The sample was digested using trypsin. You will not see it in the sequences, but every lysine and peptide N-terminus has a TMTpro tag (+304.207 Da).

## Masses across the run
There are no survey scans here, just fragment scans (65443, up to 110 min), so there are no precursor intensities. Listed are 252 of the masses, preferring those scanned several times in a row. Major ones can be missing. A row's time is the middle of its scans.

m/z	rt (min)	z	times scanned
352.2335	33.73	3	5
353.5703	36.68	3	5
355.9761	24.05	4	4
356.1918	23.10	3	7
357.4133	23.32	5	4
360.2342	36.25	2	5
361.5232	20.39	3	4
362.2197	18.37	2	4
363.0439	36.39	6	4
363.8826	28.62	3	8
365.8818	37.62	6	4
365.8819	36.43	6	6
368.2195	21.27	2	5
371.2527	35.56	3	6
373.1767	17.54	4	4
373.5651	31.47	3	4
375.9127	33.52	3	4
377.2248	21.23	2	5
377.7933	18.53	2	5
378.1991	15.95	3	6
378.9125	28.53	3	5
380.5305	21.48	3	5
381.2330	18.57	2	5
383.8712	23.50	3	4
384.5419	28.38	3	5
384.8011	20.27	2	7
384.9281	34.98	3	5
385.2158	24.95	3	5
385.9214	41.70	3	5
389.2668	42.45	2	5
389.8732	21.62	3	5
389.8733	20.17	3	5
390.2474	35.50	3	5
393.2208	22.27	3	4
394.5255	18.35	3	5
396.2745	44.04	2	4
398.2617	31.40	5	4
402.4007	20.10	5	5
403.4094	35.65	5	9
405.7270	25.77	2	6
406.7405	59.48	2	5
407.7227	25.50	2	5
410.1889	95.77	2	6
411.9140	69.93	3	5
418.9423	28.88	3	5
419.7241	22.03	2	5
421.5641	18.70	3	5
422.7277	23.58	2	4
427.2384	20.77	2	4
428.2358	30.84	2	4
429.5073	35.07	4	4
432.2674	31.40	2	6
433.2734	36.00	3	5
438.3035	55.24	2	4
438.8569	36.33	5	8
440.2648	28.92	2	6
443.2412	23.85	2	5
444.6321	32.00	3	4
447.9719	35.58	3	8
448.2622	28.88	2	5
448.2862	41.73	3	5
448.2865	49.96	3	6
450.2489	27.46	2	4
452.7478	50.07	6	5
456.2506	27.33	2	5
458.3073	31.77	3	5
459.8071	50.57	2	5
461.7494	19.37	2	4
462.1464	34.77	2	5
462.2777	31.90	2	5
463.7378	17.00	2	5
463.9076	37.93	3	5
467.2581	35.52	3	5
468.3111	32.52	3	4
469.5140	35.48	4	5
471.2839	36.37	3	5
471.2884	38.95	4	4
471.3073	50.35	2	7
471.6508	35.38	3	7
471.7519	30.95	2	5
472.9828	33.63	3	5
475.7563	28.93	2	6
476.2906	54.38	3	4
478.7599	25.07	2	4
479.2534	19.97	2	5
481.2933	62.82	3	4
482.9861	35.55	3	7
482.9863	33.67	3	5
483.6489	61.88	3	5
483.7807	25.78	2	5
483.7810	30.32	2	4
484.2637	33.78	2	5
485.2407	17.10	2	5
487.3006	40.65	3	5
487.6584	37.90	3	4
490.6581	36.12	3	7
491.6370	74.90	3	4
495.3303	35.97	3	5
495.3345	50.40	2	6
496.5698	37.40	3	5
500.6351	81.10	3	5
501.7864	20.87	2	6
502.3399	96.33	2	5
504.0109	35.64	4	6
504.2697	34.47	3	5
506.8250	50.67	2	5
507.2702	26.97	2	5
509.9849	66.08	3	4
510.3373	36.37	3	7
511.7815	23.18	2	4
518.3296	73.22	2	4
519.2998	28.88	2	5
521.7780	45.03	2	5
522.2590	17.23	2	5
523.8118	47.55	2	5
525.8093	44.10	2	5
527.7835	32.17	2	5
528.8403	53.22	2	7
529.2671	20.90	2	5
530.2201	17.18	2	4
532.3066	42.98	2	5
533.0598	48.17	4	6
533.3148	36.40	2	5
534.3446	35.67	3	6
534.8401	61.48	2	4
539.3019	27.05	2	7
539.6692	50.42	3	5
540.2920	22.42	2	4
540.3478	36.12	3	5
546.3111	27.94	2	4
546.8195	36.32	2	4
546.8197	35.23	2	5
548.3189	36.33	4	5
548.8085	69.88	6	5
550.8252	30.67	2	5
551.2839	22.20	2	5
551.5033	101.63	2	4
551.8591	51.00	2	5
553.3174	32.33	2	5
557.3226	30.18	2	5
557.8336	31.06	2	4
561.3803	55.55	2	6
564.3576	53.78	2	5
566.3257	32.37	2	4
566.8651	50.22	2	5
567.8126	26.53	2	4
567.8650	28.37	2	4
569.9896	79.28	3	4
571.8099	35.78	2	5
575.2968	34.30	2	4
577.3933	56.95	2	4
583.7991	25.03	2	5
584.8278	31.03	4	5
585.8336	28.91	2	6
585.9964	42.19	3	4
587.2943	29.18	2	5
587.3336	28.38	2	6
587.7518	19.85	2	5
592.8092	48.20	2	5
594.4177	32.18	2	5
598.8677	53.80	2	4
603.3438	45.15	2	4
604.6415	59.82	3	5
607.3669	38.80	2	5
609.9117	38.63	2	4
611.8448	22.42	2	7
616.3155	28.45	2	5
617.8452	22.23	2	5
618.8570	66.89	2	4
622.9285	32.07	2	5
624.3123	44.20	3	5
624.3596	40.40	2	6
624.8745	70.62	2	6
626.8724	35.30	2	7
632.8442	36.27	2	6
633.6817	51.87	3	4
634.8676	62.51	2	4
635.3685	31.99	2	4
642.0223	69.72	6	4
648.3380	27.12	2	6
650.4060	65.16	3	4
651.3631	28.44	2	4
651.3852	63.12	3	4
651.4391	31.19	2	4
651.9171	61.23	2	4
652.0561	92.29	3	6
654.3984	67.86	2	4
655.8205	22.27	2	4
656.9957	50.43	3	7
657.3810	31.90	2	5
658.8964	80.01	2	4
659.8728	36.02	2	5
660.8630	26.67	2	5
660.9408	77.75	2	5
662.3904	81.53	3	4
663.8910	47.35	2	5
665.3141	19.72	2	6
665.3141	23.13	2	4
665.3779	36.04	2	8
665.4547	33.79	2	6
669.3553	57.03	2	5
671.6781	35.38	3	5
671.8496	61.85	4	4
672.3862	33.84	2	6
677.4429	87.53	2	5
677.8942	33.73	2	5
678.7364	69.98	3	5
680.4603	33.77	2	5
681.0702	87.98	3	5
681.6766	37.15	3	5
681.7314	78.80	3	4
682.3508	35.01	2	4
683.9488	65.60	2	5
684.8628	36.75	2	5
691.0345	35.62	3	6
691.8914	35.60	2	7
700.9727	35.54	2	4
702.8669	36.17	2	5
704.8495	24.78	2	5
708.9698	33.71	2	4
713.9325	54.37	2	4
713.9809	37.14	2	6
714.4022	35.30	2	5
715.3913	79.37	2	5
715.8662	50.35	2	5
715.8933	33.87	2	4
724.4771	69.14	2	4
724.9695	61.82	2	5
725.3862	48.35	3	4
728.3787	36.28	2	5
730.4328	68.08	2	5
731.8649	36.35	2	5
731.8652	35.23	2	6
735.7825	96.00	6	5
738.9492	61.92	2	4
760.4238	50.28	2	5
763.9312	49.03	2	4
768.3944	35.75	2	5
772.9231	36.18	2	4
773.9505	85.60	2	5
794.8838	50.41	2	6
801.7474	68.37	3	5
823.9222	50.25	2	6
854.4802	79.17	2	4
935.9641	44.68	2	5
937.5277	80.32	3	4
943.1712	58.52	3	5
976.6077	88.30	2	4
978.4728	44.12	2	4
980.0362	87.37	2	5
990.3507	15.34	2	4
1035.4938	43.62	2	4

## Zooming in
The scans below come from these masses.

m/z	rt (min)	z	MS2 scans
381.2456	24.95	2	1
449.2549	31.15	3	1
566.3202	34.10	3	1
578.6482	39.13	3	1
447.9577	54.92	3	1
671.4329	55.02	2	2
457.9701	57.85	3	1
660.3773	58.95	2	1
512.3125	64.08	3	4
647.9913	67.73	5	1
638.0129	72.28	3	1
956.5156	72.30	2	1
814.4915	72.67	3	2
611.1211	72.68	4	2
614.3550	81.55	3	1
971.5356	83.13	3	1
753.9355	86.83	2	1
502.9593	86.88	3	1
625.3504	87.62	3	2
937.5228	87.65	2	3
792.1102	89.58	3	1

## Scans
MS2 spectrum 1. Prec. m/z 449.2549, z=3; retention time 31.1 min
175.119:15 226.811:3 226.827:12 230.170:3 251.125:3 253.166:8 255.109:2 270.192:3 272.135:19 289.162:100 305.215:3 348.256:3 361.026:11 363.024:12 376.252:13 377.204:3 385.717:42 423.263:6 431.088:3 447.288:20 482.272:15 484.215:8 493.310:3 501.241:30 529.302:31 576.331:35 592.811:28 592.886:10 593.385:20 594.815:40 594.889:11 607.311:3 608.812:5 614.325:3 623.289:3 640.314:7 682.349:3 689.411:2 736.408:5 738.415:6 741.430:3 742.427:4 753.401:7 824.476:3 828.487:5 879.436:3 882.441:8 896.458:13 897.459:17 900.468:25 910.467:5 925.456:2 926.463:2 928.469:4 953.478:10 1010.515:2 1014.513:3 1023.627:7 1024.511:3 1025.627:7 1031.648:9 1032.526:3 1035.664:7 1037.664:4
Matched peaks: y(1) +R 175.119 | y(2) +N 289.162 | y(4) +PD 501.241 | y(4)++ 251.125 | y(6)++ +IR 385.717 | b(1) +A 376.252 | b(2) +A 447.288 | b(3) +E 576.331 | b(4) +I 689.411 | b(5)++ +R 423.263 | b(7)++ +PD 529.302 | y(2)-NH3 272.135 | y(4)-NH3 484.215 | y(5)-NH3 640.314 | y(6)-NH3 753.401 | y(6)-NH3++ 377.204 | y(7)-NH3 882.441 | y(8)-NH3 953.478 | b(5)-NH3 828.487 | a(1) 348.256 | internal IR 270.192 | internal IRPD 482.272 | whole tag 305.215
Possible identities:
  AAEIRPDNR (0.99)

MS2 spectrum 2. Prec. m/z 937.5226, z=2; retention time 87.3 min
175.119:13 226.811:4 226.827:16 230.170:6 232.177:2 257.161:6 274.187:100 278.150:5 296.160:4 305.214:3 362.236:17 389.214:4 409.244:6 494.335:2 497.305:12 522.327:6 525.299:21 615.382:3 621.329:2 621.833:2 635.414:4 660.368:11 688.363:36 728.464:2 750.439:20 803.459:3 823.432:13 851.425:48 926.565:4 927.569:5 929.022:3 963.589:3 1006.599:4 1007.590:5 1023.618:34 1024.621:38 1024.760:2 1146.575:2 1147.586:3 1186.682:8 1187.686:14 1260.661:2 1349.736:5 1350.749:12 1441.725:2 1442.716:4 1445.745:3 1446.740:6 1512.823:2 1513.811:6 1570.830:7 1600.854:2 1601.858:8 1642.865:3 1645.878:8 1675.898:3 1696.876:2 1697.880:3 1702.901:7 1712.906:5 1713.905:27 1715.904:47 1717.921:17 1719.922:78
Matched peaks: y(1) +R 175.119 | y(2) +V 274.187 | y(3) +D 389.214 | y(5) +LL 615.382 | y(6) +L 728.464 | y(8) +PT 926.565 | y(9) +P 1023.618 | y(10) +Y 1186.682 | y(11) +Y 1349.736 | b(1) +G 362.236 | b(2) +Y 525.299 | b(3) +Y 688.363 | b(4) +Y 851.425 | b(7) +PPT 1146.575 | b(11) 1600.854 | y(2)-NH3 257.161 | y(9)-NH3 1006.599 | a(2) 497.305 | a(3) 660.368 | a(4) 823.432 | internal PPT-H2O 278.150 | internal PPT 296.160 | internal PPTL 409.244 | internal PPTLL 522.327 | internal PPTLLL 635.414 | whole tag 305.214 | y(8) 13C 927.569 | y(9) 13C 1024.621 | b(7) 13C 1147.586
Possible identities:
  GYYYPPTLLLDVR (0.99)

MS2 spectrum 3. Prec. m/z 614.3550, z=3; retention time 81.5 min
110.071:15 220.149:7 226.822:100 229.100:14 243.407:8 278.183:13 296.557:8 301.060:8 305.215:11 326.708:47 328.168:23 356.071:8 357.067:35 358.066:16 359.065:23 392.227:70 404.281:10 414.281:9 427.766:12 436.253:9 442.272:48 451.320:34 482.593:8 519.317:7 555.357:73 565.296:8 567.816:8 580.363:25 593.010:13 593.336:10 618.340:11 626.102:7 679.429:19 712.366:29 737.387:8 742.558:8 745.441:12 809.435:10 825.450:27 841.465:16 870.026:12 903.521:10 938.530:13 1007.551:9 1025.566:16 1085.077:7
Matched peaks: y(1) +K 451.320 | y(2) +E 580.363 | y(3) +V 679.429 | y(5) +SH 903.521 | b(1) +M 436.253 | b(2) +E 565.296 | b(3) +F 712.366 | b(4) +I 825.450 | b(5) +L 938.530 | b(6) +S 1025.566 | b(6)-H2O 1007.551 | imm H 110.071 | whole tag 305.215
Possible identities:
  MEFILSHVEK (0.99)

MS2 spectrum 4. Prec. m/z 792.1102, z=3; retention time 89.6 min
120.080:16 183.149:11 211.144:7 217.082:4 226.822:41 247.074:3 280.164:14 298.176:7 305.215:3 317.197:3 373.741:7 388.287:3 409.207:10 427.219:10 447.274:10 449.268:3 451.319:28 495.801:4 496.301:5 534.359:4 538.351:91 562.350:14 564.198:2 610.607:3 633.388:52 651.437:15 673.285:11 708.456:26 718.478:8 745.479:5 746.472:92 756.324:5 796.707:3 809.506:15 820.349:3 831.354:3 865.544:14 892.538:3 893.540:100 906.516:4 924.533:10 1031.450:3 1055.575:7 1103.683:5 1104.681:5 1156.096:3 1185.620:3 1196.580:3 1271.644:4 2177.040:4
Matched peaks: y(1) +K 451.319 | y(2) +S 538.351 | y(3) +I 651.437 | y(4) +G 708.456 | y(5) +T 809.506 | y(6) +D 924.533 | y(7) +M 1055.575 | y(9) +SE 1271.644 | b(2) +GS 449.268 | b(3) +L 562.350 | b(4) +A 633.388 | b(5) +L 746.472 | b(6) +F 893.540 | b(8) +PL 1103.683 | y(6)-H2O 906.516 | a(3) 534.359 | a(5) 718.478 | a(6) 865.544 | internal PL-CO 183.149 | internal PL 211.144 | internal SE 217.082 | internal MD 247.074 | internal PLS-H2O 280.164 | internal PLS 298.176 | internal PLSE 427.219 | internal PLSEMD 673.285 | imm F 120.080 | whole tag 305.215 | b(8) 13C 1104.681
Possible identities:
  GSLALFPLSEMDTGISK (0.99)

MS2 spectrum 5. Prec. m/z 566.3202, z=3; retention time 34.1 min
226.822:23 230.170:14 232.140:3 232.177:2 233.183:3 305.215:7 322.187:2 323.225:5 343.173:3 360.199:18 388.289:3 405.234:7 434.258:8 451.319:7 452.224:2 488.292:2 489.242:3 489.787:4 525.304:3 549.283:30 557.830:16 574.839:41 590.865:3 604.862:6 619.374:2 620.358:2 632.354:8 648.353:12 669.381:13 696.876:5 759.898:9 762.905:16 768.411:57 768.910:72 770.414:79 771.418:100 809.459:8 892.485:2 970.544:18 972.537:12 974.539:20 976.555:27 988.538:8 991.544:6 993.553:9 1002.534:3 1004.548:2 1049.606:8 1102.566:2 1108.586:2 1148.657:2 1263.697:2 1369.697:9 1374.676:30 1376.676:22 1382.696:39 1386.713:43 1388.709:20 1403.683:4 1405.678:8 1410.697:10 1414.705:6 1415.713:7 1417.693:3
Matched peaks: y(2) +GR 232.140 | y(3) +Q 360.199 | y(4) +E 489.242 | y(6)++ +GK 489.787 | y(7) +A 1049.606 | y(7)++ 525.304 | y(8)++ +V 574.839 | y(9) +D 1263.697 | y(9)++ 632.354 | b(1) +E 434.258 | b(2) +D 549.283 | b(3) +V 648.353 | b(6)++ +AGK 604.862 | b(7)++ +E 669.381 | y(3)-NH3 343.173 | a(3) 620.358 | whole tag 305.215
Possible identities:
  EDVAGKEQGR (0.99)

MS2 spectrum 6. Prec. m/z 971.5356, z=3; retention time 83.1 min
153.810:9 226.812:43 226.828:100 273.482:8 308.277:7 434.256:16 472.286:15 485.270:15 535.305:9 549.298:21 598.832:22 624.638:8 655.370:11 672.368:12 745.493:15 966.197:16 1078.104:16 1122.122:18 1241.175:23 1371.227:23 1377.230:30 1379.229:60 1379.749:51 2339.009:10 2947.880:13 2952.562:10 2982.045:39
Matched peaks: y(4) 472.286 | b(1) +E 434.256 | b(2) +T 535.305 | b(3) +H 672.368 | b(6)++ +SPL 485.270 | b(7)++ +Q 549.298 | b(8)++ +V 598.832 | b(9)++ +I 655.370
Possible identities:
  ETHSPLQVIFQGSLLESGGRPVTR (0.90)

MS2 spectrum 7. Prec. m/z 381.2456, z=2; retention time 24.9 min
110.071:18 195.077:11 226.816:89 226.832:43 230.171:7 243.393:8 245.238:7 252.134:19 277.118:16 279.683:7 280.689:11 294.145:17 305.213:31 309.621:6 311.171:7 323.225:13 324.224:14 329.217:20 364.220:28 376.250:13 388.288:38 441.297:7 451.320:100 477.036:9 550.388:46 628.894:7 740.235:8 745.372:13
Matched peaks: none made
Possible identities: no peptide assigned

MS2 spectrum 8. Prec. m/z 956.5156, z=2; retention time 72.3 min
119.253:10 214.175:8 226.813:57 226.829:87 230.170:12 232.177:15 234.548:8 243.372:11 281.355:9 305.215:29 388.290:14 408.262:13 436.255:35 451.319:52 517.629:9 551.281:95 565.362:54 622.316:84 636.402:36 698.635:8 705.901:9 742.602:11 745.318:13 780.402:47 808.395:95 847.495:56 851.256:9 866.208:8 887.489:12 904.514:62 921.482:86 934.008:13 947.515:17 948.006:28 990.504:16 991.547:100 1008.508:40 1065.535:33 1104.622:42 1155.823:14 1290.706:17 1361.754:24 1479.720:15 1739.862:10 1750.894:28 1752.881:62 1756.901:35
Matched peaks: y(1) +K 451.319 | y(2) +N 565.362 | y(3) +A 636.402 | y(5) +PN 847.495 | y(6) +G 904.514 | y(7) +S 991.547 | y(8) +L 1104.622 | y(9) +W 1290.706 | y(10) +A 1361.754 | b(1) +M 436.255 | b(2) +D 551.281 | b(3) +A 622.316 | b(4) +W 808.395 | b(5) +L 921.482 | b(6) +S 1008.508 | b(7) +G 1065.535 | y(6)-NH3 887.489 | b(6)-H2O 990.504 | a(1) 408.262 | a(4) 780.402 | precursor-H2O++ 947.515 | precursor-NH3++ 948.006 | whole tag 305.215
Possible identities:
  MDAWLSGPNANK (0.99)

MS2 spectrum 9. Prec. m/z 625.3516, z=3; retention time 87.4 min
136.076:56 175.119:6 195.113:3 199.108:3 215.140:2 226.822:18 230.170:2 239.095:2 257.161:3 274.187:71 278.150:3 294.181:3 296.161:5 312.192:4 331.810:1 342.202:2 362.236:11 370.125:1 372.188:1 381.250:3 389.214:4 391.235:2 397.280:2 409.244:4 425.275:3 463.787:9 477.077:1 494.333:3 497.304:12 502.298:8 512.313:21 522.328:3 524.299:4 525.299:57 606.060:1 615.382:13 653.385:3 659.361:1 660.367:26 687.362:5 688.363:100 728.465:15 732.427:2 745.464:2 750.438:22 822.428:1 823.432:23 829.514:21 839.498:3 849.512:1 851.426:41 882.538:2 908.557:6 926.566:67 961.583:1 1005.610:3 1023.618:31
Same neutral mass as scan 2, in a different charge state and at about the same time. Recurring here: that scan's b(4), y(1), y(2), y(3), y(5), y(6), y(8) and y(9).
Matched peaks: y(1) +R 175.119 | y(2) +V 274.187 | y(3) +D 389.214 | y(3)++ 195.113 | y(4) +L 502.298 | y(5) +L 615.382 | y(6) +L 728.465 | y(7) +T 829.514 | y(8) +P 926.566 | y(8)++ 463.787 | y(9) +P 1023.618 | y(9)++ 512.313 | b(1) +G 362.236 | b(2) +Y 525.299 | b(3) +Y 688.363 | b(4) +Y 851.426 | y(2)-NH3 257.161 | y(3)-NH3 372.188 | y(8)-H2O 908.557 | y(9)-H2O 1005.610 | a(2) 497.304 | a(3) 660.367 | a(4) 823.432 | internal PT 199.108 | internal TL 215.140 | internal PPT-H2O 278.150 | internal PTL-H2O 294.181 | internal PPT 296.161 | internal PTL 312.192 | internal LLD 342.202 | internal PPTL 409.244 | internal PTLL 425.275 | internal PPTLL 522.328 | internal PTLLLD 653.385 | imm Y 136.076
Possible identities:
  GYYYPPTLLLDVR (0.99)

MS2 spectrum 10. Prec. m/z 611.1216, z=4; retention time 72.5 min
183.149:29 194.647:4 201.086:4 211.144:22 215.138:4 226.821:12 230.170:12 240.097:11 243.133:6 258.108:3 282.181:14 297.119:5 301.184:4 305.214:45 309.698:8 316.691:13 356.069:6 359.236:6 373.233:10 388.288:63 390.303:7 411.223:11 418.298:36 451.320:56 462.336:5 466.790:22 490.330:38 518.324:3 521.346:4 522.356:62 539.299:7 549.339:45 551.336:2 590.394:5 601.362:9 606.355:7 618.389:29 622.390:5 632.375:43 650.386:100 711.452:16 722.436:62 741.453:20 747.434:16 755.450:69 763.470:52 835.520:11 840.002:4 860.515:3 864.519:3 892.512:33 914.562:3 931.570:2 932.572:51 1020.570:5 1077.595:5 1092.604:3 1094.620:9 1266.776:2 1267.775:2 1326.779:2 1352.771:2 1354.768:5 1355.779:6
Matched peaks: y(1) +K 451.320 | y(2) +A 522.356 | y(4) +AE 722.436 | y(5) +L 835.520 | y(6) +P 932.572 | y(6)++ 466.790 | y(8)++ +GK 711.452 | y(10)++ +EQ 840.002 | b(1) +L 418.298 | b(2) +M 549.339 | b(3) +T 650.386 | b(4) +L 763.470 | b(5) +E 892.512 | b(6) +Q 1020.570 | b(7) +G 1077.595 | b(8)++ +K 755.450 | b(10)++ +PL 860.515 | y(6)-H2O 914.562 | b(3)-H2O 632.375 | a(1) 390.303 | a(2) 521.346 | a(3) 622.390 | a(5) 864.519 | internal PL-CO 183.149 | internal AE 201.086 | internal PL 211.144 | internal TL 215.138 | internal EQ-H2O 240.097 | internal LE 243.133 | internal EQ 258.108 | internal PLA 282.181 | internal PLAE 411.223 | internal GK-CO 462.336 | internal GK 490.330 | internal QGK 618.389 | internal EQGK 747.434 | whole tag 305.214
Possible identities:
  LMTLEQGKPLAEAK (0.99)

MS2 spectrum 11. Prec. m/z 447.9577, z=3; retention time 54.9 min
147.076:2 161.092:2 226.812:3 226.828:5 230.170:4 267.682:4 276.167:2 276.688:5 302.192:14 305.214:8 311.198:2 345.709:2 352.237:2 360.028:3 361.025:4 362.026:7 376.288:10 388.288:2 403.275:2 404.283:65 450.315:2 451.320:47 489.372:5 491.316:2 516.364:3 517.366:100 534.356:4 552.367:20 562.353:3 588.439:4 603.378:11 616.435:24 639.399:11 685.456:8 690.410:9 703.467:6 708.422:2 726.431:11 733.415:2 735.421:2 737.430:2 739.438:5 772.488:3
Matched peaks: y(1) +K 451.320 | y(2) +T 552.367 | y(2)++ 276.688 | y(3) +S 639.399 | y(4) +S 726.431 | b(1) +V 404.283 | b(2) +L 517.366 | b(3) +V 616.435 | b(4) +S 703.467 | y(2)-H2O 534.356 | y(2)-H2O++ 267.682 | y(3)-H2O++ 311.198 | y(4)-H2O 708.422 | b(4)-H2O 685.456 | b(5)-H2O 772.488 | a(1) 376.288 | a(2) 489.372 | a(3) 588.439 | whole tag 305.214
Possible identities:
  VLVSSTK (0.99)

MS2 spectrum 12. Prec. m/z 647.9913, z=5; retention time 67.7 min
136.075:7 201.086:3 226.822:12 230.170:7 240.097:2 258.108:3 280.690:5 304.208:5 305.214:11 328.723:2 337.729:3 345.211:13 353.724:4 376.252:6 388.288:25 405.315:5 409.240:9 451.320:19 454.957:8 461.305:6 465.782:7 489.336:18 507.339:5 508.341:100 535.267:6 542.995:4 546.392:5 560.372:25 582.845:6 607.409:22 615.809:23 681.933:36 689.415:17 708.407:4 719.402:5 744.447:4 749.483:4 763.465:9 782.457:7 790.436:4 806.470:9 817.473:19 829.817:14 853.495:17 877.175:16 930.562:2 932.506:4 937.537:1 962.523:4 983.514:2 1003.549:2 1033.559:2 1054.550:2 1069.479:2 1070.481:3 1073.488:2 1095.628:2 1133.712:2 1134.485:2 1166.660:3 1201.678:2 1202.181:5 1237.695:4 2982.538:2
Matched peaks: y(1) +K 451.320 | y(2) +G 508.341 | y(3) +V 607.409 | y(3)++ 304.208 | y(5) +AA 749.483 | y(13)++ 937.537 | b(1) +A 376.252 | b(2) +I 489.336 | b(3) +A 560.372 | b(4) +E 689.415 | b(5) +Q 817.473 | b(6) +L 930.562 | b(7)++ +K 681.933 | b(8)++ +Y 763.465 | b(13)+++ 782.457 | b(15)+++ +AA 829.817 | b(16)+++ +A 853.495 | b(17)+++ +A 877.175 | internal AE 201.086 | internal EQ-H2O 240.097 | internal EQ 258.108 | internal LK 546.392 | internal GNKD 719.402 | imm Y 136.075 | whole tag 305.214
Possible identities:
  AIAEQLKYTGNKDAAAAVGK (0.99)

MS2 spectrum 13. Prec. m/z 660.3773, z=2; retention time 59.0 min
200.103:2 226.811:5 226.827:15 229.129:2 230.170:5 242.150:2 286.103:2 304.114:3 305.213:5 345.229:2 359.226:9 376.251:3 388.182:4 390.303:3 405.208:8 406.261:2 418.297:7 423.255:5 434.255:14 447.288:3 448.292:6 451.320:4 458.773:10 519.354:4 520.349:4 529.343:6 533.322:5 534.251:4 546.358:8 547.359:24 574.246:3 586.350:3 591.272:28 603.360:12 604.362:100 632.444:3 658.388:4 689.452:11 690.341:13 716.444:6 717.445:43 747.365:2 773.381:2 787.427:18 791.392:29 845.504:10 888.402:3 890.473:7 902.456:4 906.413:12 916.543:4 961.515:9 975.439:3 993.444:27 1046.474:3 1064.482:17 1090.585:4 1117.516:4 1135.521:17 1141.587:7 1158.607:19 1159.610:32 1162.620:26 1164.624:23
Matched peaks: y(5) 529.343 | y(6) +E 658.388 | y(7) +E 787.427 | y(8) +D 902.456 | b(1) +I 418.297 | b(2) +D 533.322 | b(5) +EEV 890.473 | b(6) +A 961.515 | y(2)-NH3 229.129 | a(1) 390.303 | whole tag 305.213
Possible identities:
  IDEEVALAR (0.90)
Looks chimeric with: ELGIQAASDTVGETER, charge 3, m/z 660.68; its peaks: y(3) 405.208 | y(4) 534.251 | y(5) 591.272 | b(3) 604.362 | y(6) 690.341 | b(4) 717.445 | b(5) 845.504 | y(8) 906.413 | b(6) 916.543 | y(9) 993.444 | y(10) 1064.482 | y(11) 1135.521

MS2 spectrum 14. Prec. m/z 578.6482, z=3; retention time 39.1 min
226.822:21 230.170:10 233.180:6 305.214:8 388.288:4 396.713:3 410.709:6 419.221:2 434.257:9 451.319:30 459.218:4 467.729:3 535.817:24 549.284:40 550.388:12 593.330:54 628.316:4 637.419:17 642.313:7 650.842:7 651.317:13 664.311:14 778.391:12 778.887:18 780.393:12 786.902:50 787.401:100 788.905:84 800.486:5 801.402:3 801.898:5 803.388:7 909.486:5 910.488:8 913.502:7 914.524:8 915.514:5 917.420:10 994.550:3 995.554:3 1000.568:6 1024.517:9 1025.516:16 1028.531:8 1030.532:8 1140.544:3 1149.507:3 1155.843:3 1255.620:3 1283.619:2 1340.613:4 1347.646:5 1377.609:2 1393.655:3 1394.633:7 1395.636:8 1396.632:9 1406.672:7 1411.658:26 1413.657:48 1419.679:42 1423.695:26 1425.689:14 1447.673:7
Matched peaks: y(1) +K 451.319 | y(2) +V 550.388 | y(3) +S 637.419 | y(4) +Y 800.486 | y(5) +N 914.524 | y(6)++ +R 535.817 | y(7)++ +D 593.330 | y(8)++ +D 650.842 | b(1) +E 434.257 | b(2) +D 549.284 | b(3) +D 664.311 | b(4)++ +R 410.709 | b(5)++ +N 467.729 | b(8) +YSV 1283.619 | b(8)++ 642.313 | b(4)-NH3 803.388 | b(5)-NH3 917.420 | b(5)-NH3++ 459.218 | a(8) 1255.620 | whole tag 305.214
Possible identities:
  EDDRNYSVK (0.99)

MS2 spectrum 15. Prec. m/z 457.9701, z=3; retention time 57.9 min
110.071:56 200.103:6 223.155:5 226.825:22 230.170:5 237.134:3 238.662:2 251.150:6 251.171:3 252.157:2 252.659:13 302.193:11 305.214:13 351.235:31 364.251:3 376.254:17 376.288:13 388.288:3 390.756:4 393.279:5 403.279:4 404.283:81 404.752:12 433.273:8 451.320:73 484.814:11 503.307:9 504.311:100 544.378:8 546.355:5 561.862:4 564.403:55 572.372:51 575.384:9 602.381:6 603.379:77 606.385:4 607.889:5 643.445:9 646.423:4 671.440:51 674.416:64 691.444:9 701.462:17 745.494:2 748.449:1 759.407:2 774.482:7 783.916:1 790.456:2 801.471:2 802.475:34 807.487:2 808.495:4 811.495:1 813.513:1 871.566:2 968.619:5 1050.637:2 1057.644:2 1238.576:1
Matched peaks: y(1) +K 451.320 | y(2) +L 564.403 | y(3) +H 701.462 | y(3)++ 351.235 | y(5) +AV 871.566 | y(6) +P 968.619 | y(6)++ 484.814 | b(1) +V 404.283 | b(3) +PA 572.372 | b(4) +V 671.440 | b(5) +H 808.495 | b(5)++ 404.752 | a(1) 376.288 | a(3) 544.378 | a(4) 643.445 | internal HL-CO 223.155 | internal VH 237.134 | internal HL 251.150 | imm H 110.071 | whole tag 305.214
Possible identities:
  VPAVHLK (0.99)

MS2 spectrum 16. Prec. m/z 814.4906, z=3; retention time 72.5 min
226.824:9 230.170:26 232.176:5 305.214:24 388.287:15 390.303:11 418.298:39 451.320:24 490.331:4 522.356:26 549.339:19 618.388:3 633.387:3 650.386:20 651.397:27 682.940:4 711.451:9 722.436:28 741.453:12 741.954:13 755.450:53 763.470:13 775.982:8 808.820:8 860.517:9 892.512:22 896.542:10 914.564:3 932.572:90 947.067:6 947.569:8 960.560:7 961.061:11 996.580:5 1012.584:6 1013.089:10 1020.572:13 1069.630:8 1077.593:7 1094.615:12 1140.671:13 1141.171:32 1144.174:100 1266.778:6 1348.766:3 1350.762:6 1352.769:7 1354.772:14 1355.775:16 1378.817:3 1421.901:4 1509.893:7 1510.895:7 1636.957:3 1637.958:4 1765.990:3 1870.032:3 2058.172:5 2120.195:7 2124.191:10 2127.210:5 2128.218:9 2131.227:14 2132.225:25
Same neutral mass as scan 10, at another charge and at about the same time. Recurring here: that scan's b(7), b(8)++, b(10)++, y(1), y(2), y(4), y(6) and y(8)++.
Matched peaks: y(1) +K 451.320 | y(2) +A 522.356 | y(3) +E 651.397 | y(4) +A 722.436 | y(6) +PL 932.572 | y(7)++ +K 682.940 | y(8) +G 1421.901 | y(8)++ 711.451 | y(11)++ +LEQ 896.542 | y(12)++ +T 947.067 | y(13)++ +M 1012.584 | b(1) +L 418.298 | b(2) +M 549.339 | b(3) +T 650.386 | b(4) +L 763.470 | b(5) +E 892.512 | b(6) +Q 1020.572 | b(7) +G 1077.593 | b(8) +K 1509.893 | b(8)++ 755.450 | b(10)++ +PL 860.517 | b(12)++ +AE 960.560 | y(3)-H2O 633.387 | y(6)-H2O 914.564 | a(1) 390.303 | precursor-NH3+++ 808.820 | internal GK 490.331 | internal QGK 618.388 | whole tag 305.214 | y(12)++ 13C 947.569 | b(12)++ 13C 961.061 | y(13)++ 13C 1013.089 | b(8) 13C 1510.895
Possible identities:
  LMTLEQGKPLAEAK (0.99)

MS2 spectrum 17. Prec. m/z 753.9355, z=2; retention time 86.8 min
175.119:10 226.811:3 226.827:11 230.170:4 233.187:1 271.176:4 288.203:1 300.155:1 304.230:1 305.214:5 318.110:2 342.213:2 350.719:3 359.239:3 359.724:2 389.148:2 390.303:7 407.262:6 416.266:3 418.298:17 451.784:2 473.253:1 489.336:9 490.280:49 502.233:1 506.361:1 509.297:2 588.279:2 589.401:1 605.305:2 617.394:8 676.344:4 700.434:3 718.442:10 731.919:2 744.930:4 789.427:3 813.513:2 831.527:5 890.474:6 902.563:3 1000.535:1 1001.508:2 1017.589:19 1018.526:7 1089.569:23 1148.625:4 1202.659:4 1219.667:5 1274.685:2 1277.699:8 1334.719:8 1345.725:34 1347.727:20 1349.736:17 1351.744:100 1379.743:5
Matched peaks: y(1) +R 175.119 | y(2) +L 288.203 | y(3) +A 359.239 | y(4) +M 490.280 | y(5) +D 605.305 | y(6) +A 676.344 | y(7) +I 789.427 | y(8) +T 890.474 | y(9) +Q 1018.526 | y(10) +A 1089.569 | b(1) +L 418.298 | b(2) +A 489.336 | b(3) +Q 617.394 | b(4) +T 718.442 | b(5) +I 831.527 | b(6) +A 902.563 | b(7) +D 1017.589 | b(8) +M 1148.625 | b(9) +A 1219.667 | y(2)-NH3 271.176 | y(3)-NH3 342.213 | y(4)-NH3 473.253 | y(5)-NH3 588.279 | y(9)-NH3 1001.508 | b(4)-H2O 700.434 | b(5)-H2O 813.513 | a(1) 390.303 | a(3) 589.401 | precursor-H2O++ 744.930 | internal IAD 300.155 | internal ADM 318.110 | internal ADMA 389.148 | whole tag 305.214
Possible identities:
  LAQTIADMALR (0.99)

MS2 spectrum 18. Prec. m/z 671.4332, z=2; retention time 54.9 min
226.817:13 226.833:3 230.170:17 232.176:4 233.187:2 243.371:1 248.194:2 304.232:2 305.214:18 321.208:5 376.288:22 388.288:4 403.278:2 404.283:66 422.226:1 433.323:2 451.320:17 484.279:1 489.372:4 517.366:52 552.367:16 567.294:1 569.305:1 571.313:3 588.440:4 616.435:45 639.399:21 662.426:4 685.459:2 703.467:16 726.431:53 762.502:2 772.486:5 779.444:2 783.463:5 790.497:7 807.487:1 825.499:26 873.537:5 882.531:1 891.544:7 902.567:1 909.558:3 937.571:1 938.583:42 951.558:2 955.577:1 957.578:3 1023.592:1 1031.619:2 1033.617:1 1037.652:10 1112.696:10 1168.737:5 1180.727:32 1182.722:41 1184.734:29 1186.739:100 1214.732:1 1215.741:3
Same neutral mass as scan 11, in a different charge state and at about the same time. Recurring here: that scan's b(1), b(2), b(3), b(4), y(1), y(2), y(3) and y(4).
Matched peaks: y(1) +K 451.320 | y(2) +T 552.367 | y(3) +S 639.399 | y(4) +S 726.431 | y(5) +V 825.499 | y(6) +L 938.583 | b(1) +V 404.283 | b(2) +L 517.366 | b(3) +V 616.435 | b(4) +S 703.467 | b(5) +S 790.497 | b(6) +T 891.544 | y(5)-H2O 807.487 | b(4)-H2O 685.459 | b(5)-H2O 772.486 | b(6)-H2O 873.537 | a(1) 376.288 | a(2) 489.372 | a(3) 588.440 | a(5) 762.502 | precursor-H2O++ 662.426 | whole tag 305.214
Possible identities:
  VLVSSTK (0.99)

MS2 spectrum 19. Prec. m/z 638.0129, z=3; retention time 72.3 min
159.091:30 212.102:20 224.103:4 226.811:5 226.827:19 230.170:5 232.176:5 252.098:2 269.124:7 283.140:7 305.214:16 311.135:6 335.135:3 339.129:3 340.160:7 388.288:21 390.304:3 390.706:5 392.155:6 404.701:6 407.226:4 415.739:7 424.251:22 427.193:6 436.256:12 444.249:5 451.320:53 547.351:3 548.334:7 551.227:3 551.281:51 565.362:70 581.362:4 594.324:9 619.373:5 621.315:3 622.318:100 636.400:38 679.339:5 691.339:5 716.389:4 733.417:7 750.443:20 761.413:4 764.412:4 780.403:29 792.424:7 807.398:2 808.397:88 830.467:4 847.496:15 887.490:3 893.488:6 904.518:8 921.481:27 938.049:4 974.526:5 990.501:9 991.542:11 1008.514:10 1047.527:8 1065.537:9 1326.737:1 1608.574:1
The same neutral mass as scan 8, in a different charge state and at about the same time. The peaks in common include that scan's b(6), b(7), y(1), y(2), y(3), y(5), y(6) and y(7).
Matched peaks: y(1) +K 451.320 | y(2) +N 565.362 | y(3) +A 636.400 | y(4) +N 750.443 | y(5) +P 847.496 | y(5)++ 424.251 | y(6) +G 904.518 | y(7) +S 991.542 | b(1) +M 436.256 | b(2) +D 551.281 | b(3) +A 622.318 | b(4) +W 808.397 | b(5) +L 921.481 | b(6) +S 1008.514 | b(7) +G 1065.537 | y(2)-H2O 547.351 | y(2)-NH3 548.334 | y(3)-NH3 619.373 | y(4)-NH3 733.417 | y(5)-NH3 830.467 | y(5)-NH3++ 415.739 | y(6)-NH3 887.490 | y(6)-NH3++ 444.249 | y(7)-NH3 974.526 | b(6)-H2O 990.501 | b(7)-H2O 1047.527 | a(3) 594.324 | a(4) 780.403 | a(5) 893.488 | internal PN 212.102 | internal GPN 269.124 | internal PNA 283.140 | internal GPNA 340.160 | imm W 159.091 | whole tag 305.214
Possible identities:
  MDAWLSGPNANK (0.99)

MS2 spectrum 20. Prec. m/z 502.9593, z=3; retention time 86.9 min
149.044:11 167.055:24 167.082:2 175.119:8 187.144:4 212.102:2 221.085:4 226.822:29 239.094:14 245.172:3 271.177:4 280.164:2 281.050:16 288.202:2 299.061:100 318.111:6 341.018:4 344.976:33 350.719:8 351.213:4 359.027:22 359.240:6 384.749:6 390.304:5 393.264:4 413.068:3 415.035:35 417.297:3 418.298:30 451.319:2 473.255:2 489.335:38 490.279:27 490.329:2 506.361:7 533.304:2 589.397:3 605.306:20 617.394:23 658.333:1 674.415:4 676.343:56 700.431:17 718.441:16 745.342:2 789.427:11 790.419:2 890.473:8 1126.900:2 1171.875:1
The same neutral mass as scan 17, at another charge and at about the same time. Shared peaks include that scan's y(1), y(2), y(3), y(4), y(5), y(6), y(7) and y(8).
Matched peaks: y(1) +R 175.119 | y(2) +L 288.202 | y(3) +A 359.240 | y(4) +M 490.279 | y(5) +D 605.306 | y(6) +A 676.343 | y(7) +I 789.427 | y(8) +T 890.473 | b(1) +L 418.298 | b(2) +A 489.335 | b(3) +Q 617.394 | b(4) +T 718.441 | y(2)-NH3 271.177 | y(4)-NH3 473.255 | y(6)-H2O 658.333 | b(4)-H2O 700.431 | a(1) 390.304 | a(3) 589.397 | internal ADM 318.111
Possible identities:
  LAQTIADMALR (0.99)

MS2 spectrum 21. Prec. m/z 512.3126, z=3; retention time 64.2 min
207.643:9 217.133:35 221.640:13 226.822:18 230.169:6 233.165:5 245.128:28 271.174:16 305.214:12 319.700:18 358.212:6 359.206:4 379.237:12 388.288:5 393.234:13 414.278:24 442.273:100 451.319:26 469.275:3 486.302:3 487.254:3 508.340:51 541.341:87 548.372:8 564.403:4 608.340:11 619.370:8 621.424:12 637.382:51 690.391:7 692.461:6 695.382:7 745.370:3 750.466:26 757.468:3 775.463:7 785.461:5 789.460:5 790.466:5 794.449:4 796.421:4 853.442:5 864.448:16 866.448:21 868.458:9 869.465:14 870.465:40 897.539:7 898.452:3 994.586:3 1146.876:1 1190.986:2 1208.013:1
Matched peaks: y(1) +K 451.319 | y(2) +G 508.340 | y(3) +E 637.382 | y(4) +L 750.466 | y(5) +F 897.539 | y(6) +P 994.586 | b(1) +H 442.273 | b(1)++ 221.640 | b(2) +V 541.341 | b(2)++ 271.174 | b(3)++ +P 319.700 | b(4) +F 785.461 | b(4)++ 393.234 | y(3)-H2O 619.370 | a(1) 414.278 | a(4) 757.468 | internal PF-CO 217.133 | internal PF 245.128 | internal PFL 358.212 | internal PFLE 487.254 | whole tag 305.214
Possible identities:
  HVPFLEGK (0.99)
Looks chimeric with: MTAHVGFPTLR, charge 3, m/z 511.96; its peaks: y(4) 486.302 | b(3) 608.340 | y(6) 690.391 | y(7) 789.460

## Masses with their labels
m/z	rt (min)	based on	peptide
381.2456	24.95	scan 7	unknown
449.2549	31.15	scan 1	AAEIRPDNR
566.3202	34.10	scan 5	EDVAGKEQGR
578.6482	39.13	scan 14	EDDRNYSVK
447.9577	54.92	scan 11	VLVSSTK
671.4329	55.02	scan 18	VLVSSTK
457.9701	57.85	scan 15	VPAVHLK
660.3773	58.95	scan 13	IDEEVALAR
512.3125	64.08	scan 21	HVPFLEGK
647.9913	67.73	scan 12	AIAEQLKYTGNKDAAAAVGK
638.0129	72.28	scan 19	MDAWLSGPNANK
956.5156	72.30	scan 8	MDAWLSGPNANK
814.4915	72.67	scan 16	LMTLEQGKPLAEAK
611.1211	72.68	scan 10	LMTLEQGKPLAEAK
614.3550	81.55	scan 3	MEFILSHVEK
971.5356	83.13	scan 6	ETHSPLQVIFQGSLLESGGRPVTR
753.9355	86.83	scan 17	LAQTIADMALR
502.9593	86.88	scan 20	LAQTIADMALR
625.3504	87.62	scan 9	GYYYPPTLLLDVR
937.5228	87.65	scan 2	GYYYPPTLLLDVR
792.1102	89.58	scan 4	GSLALFPLSEMDTGISK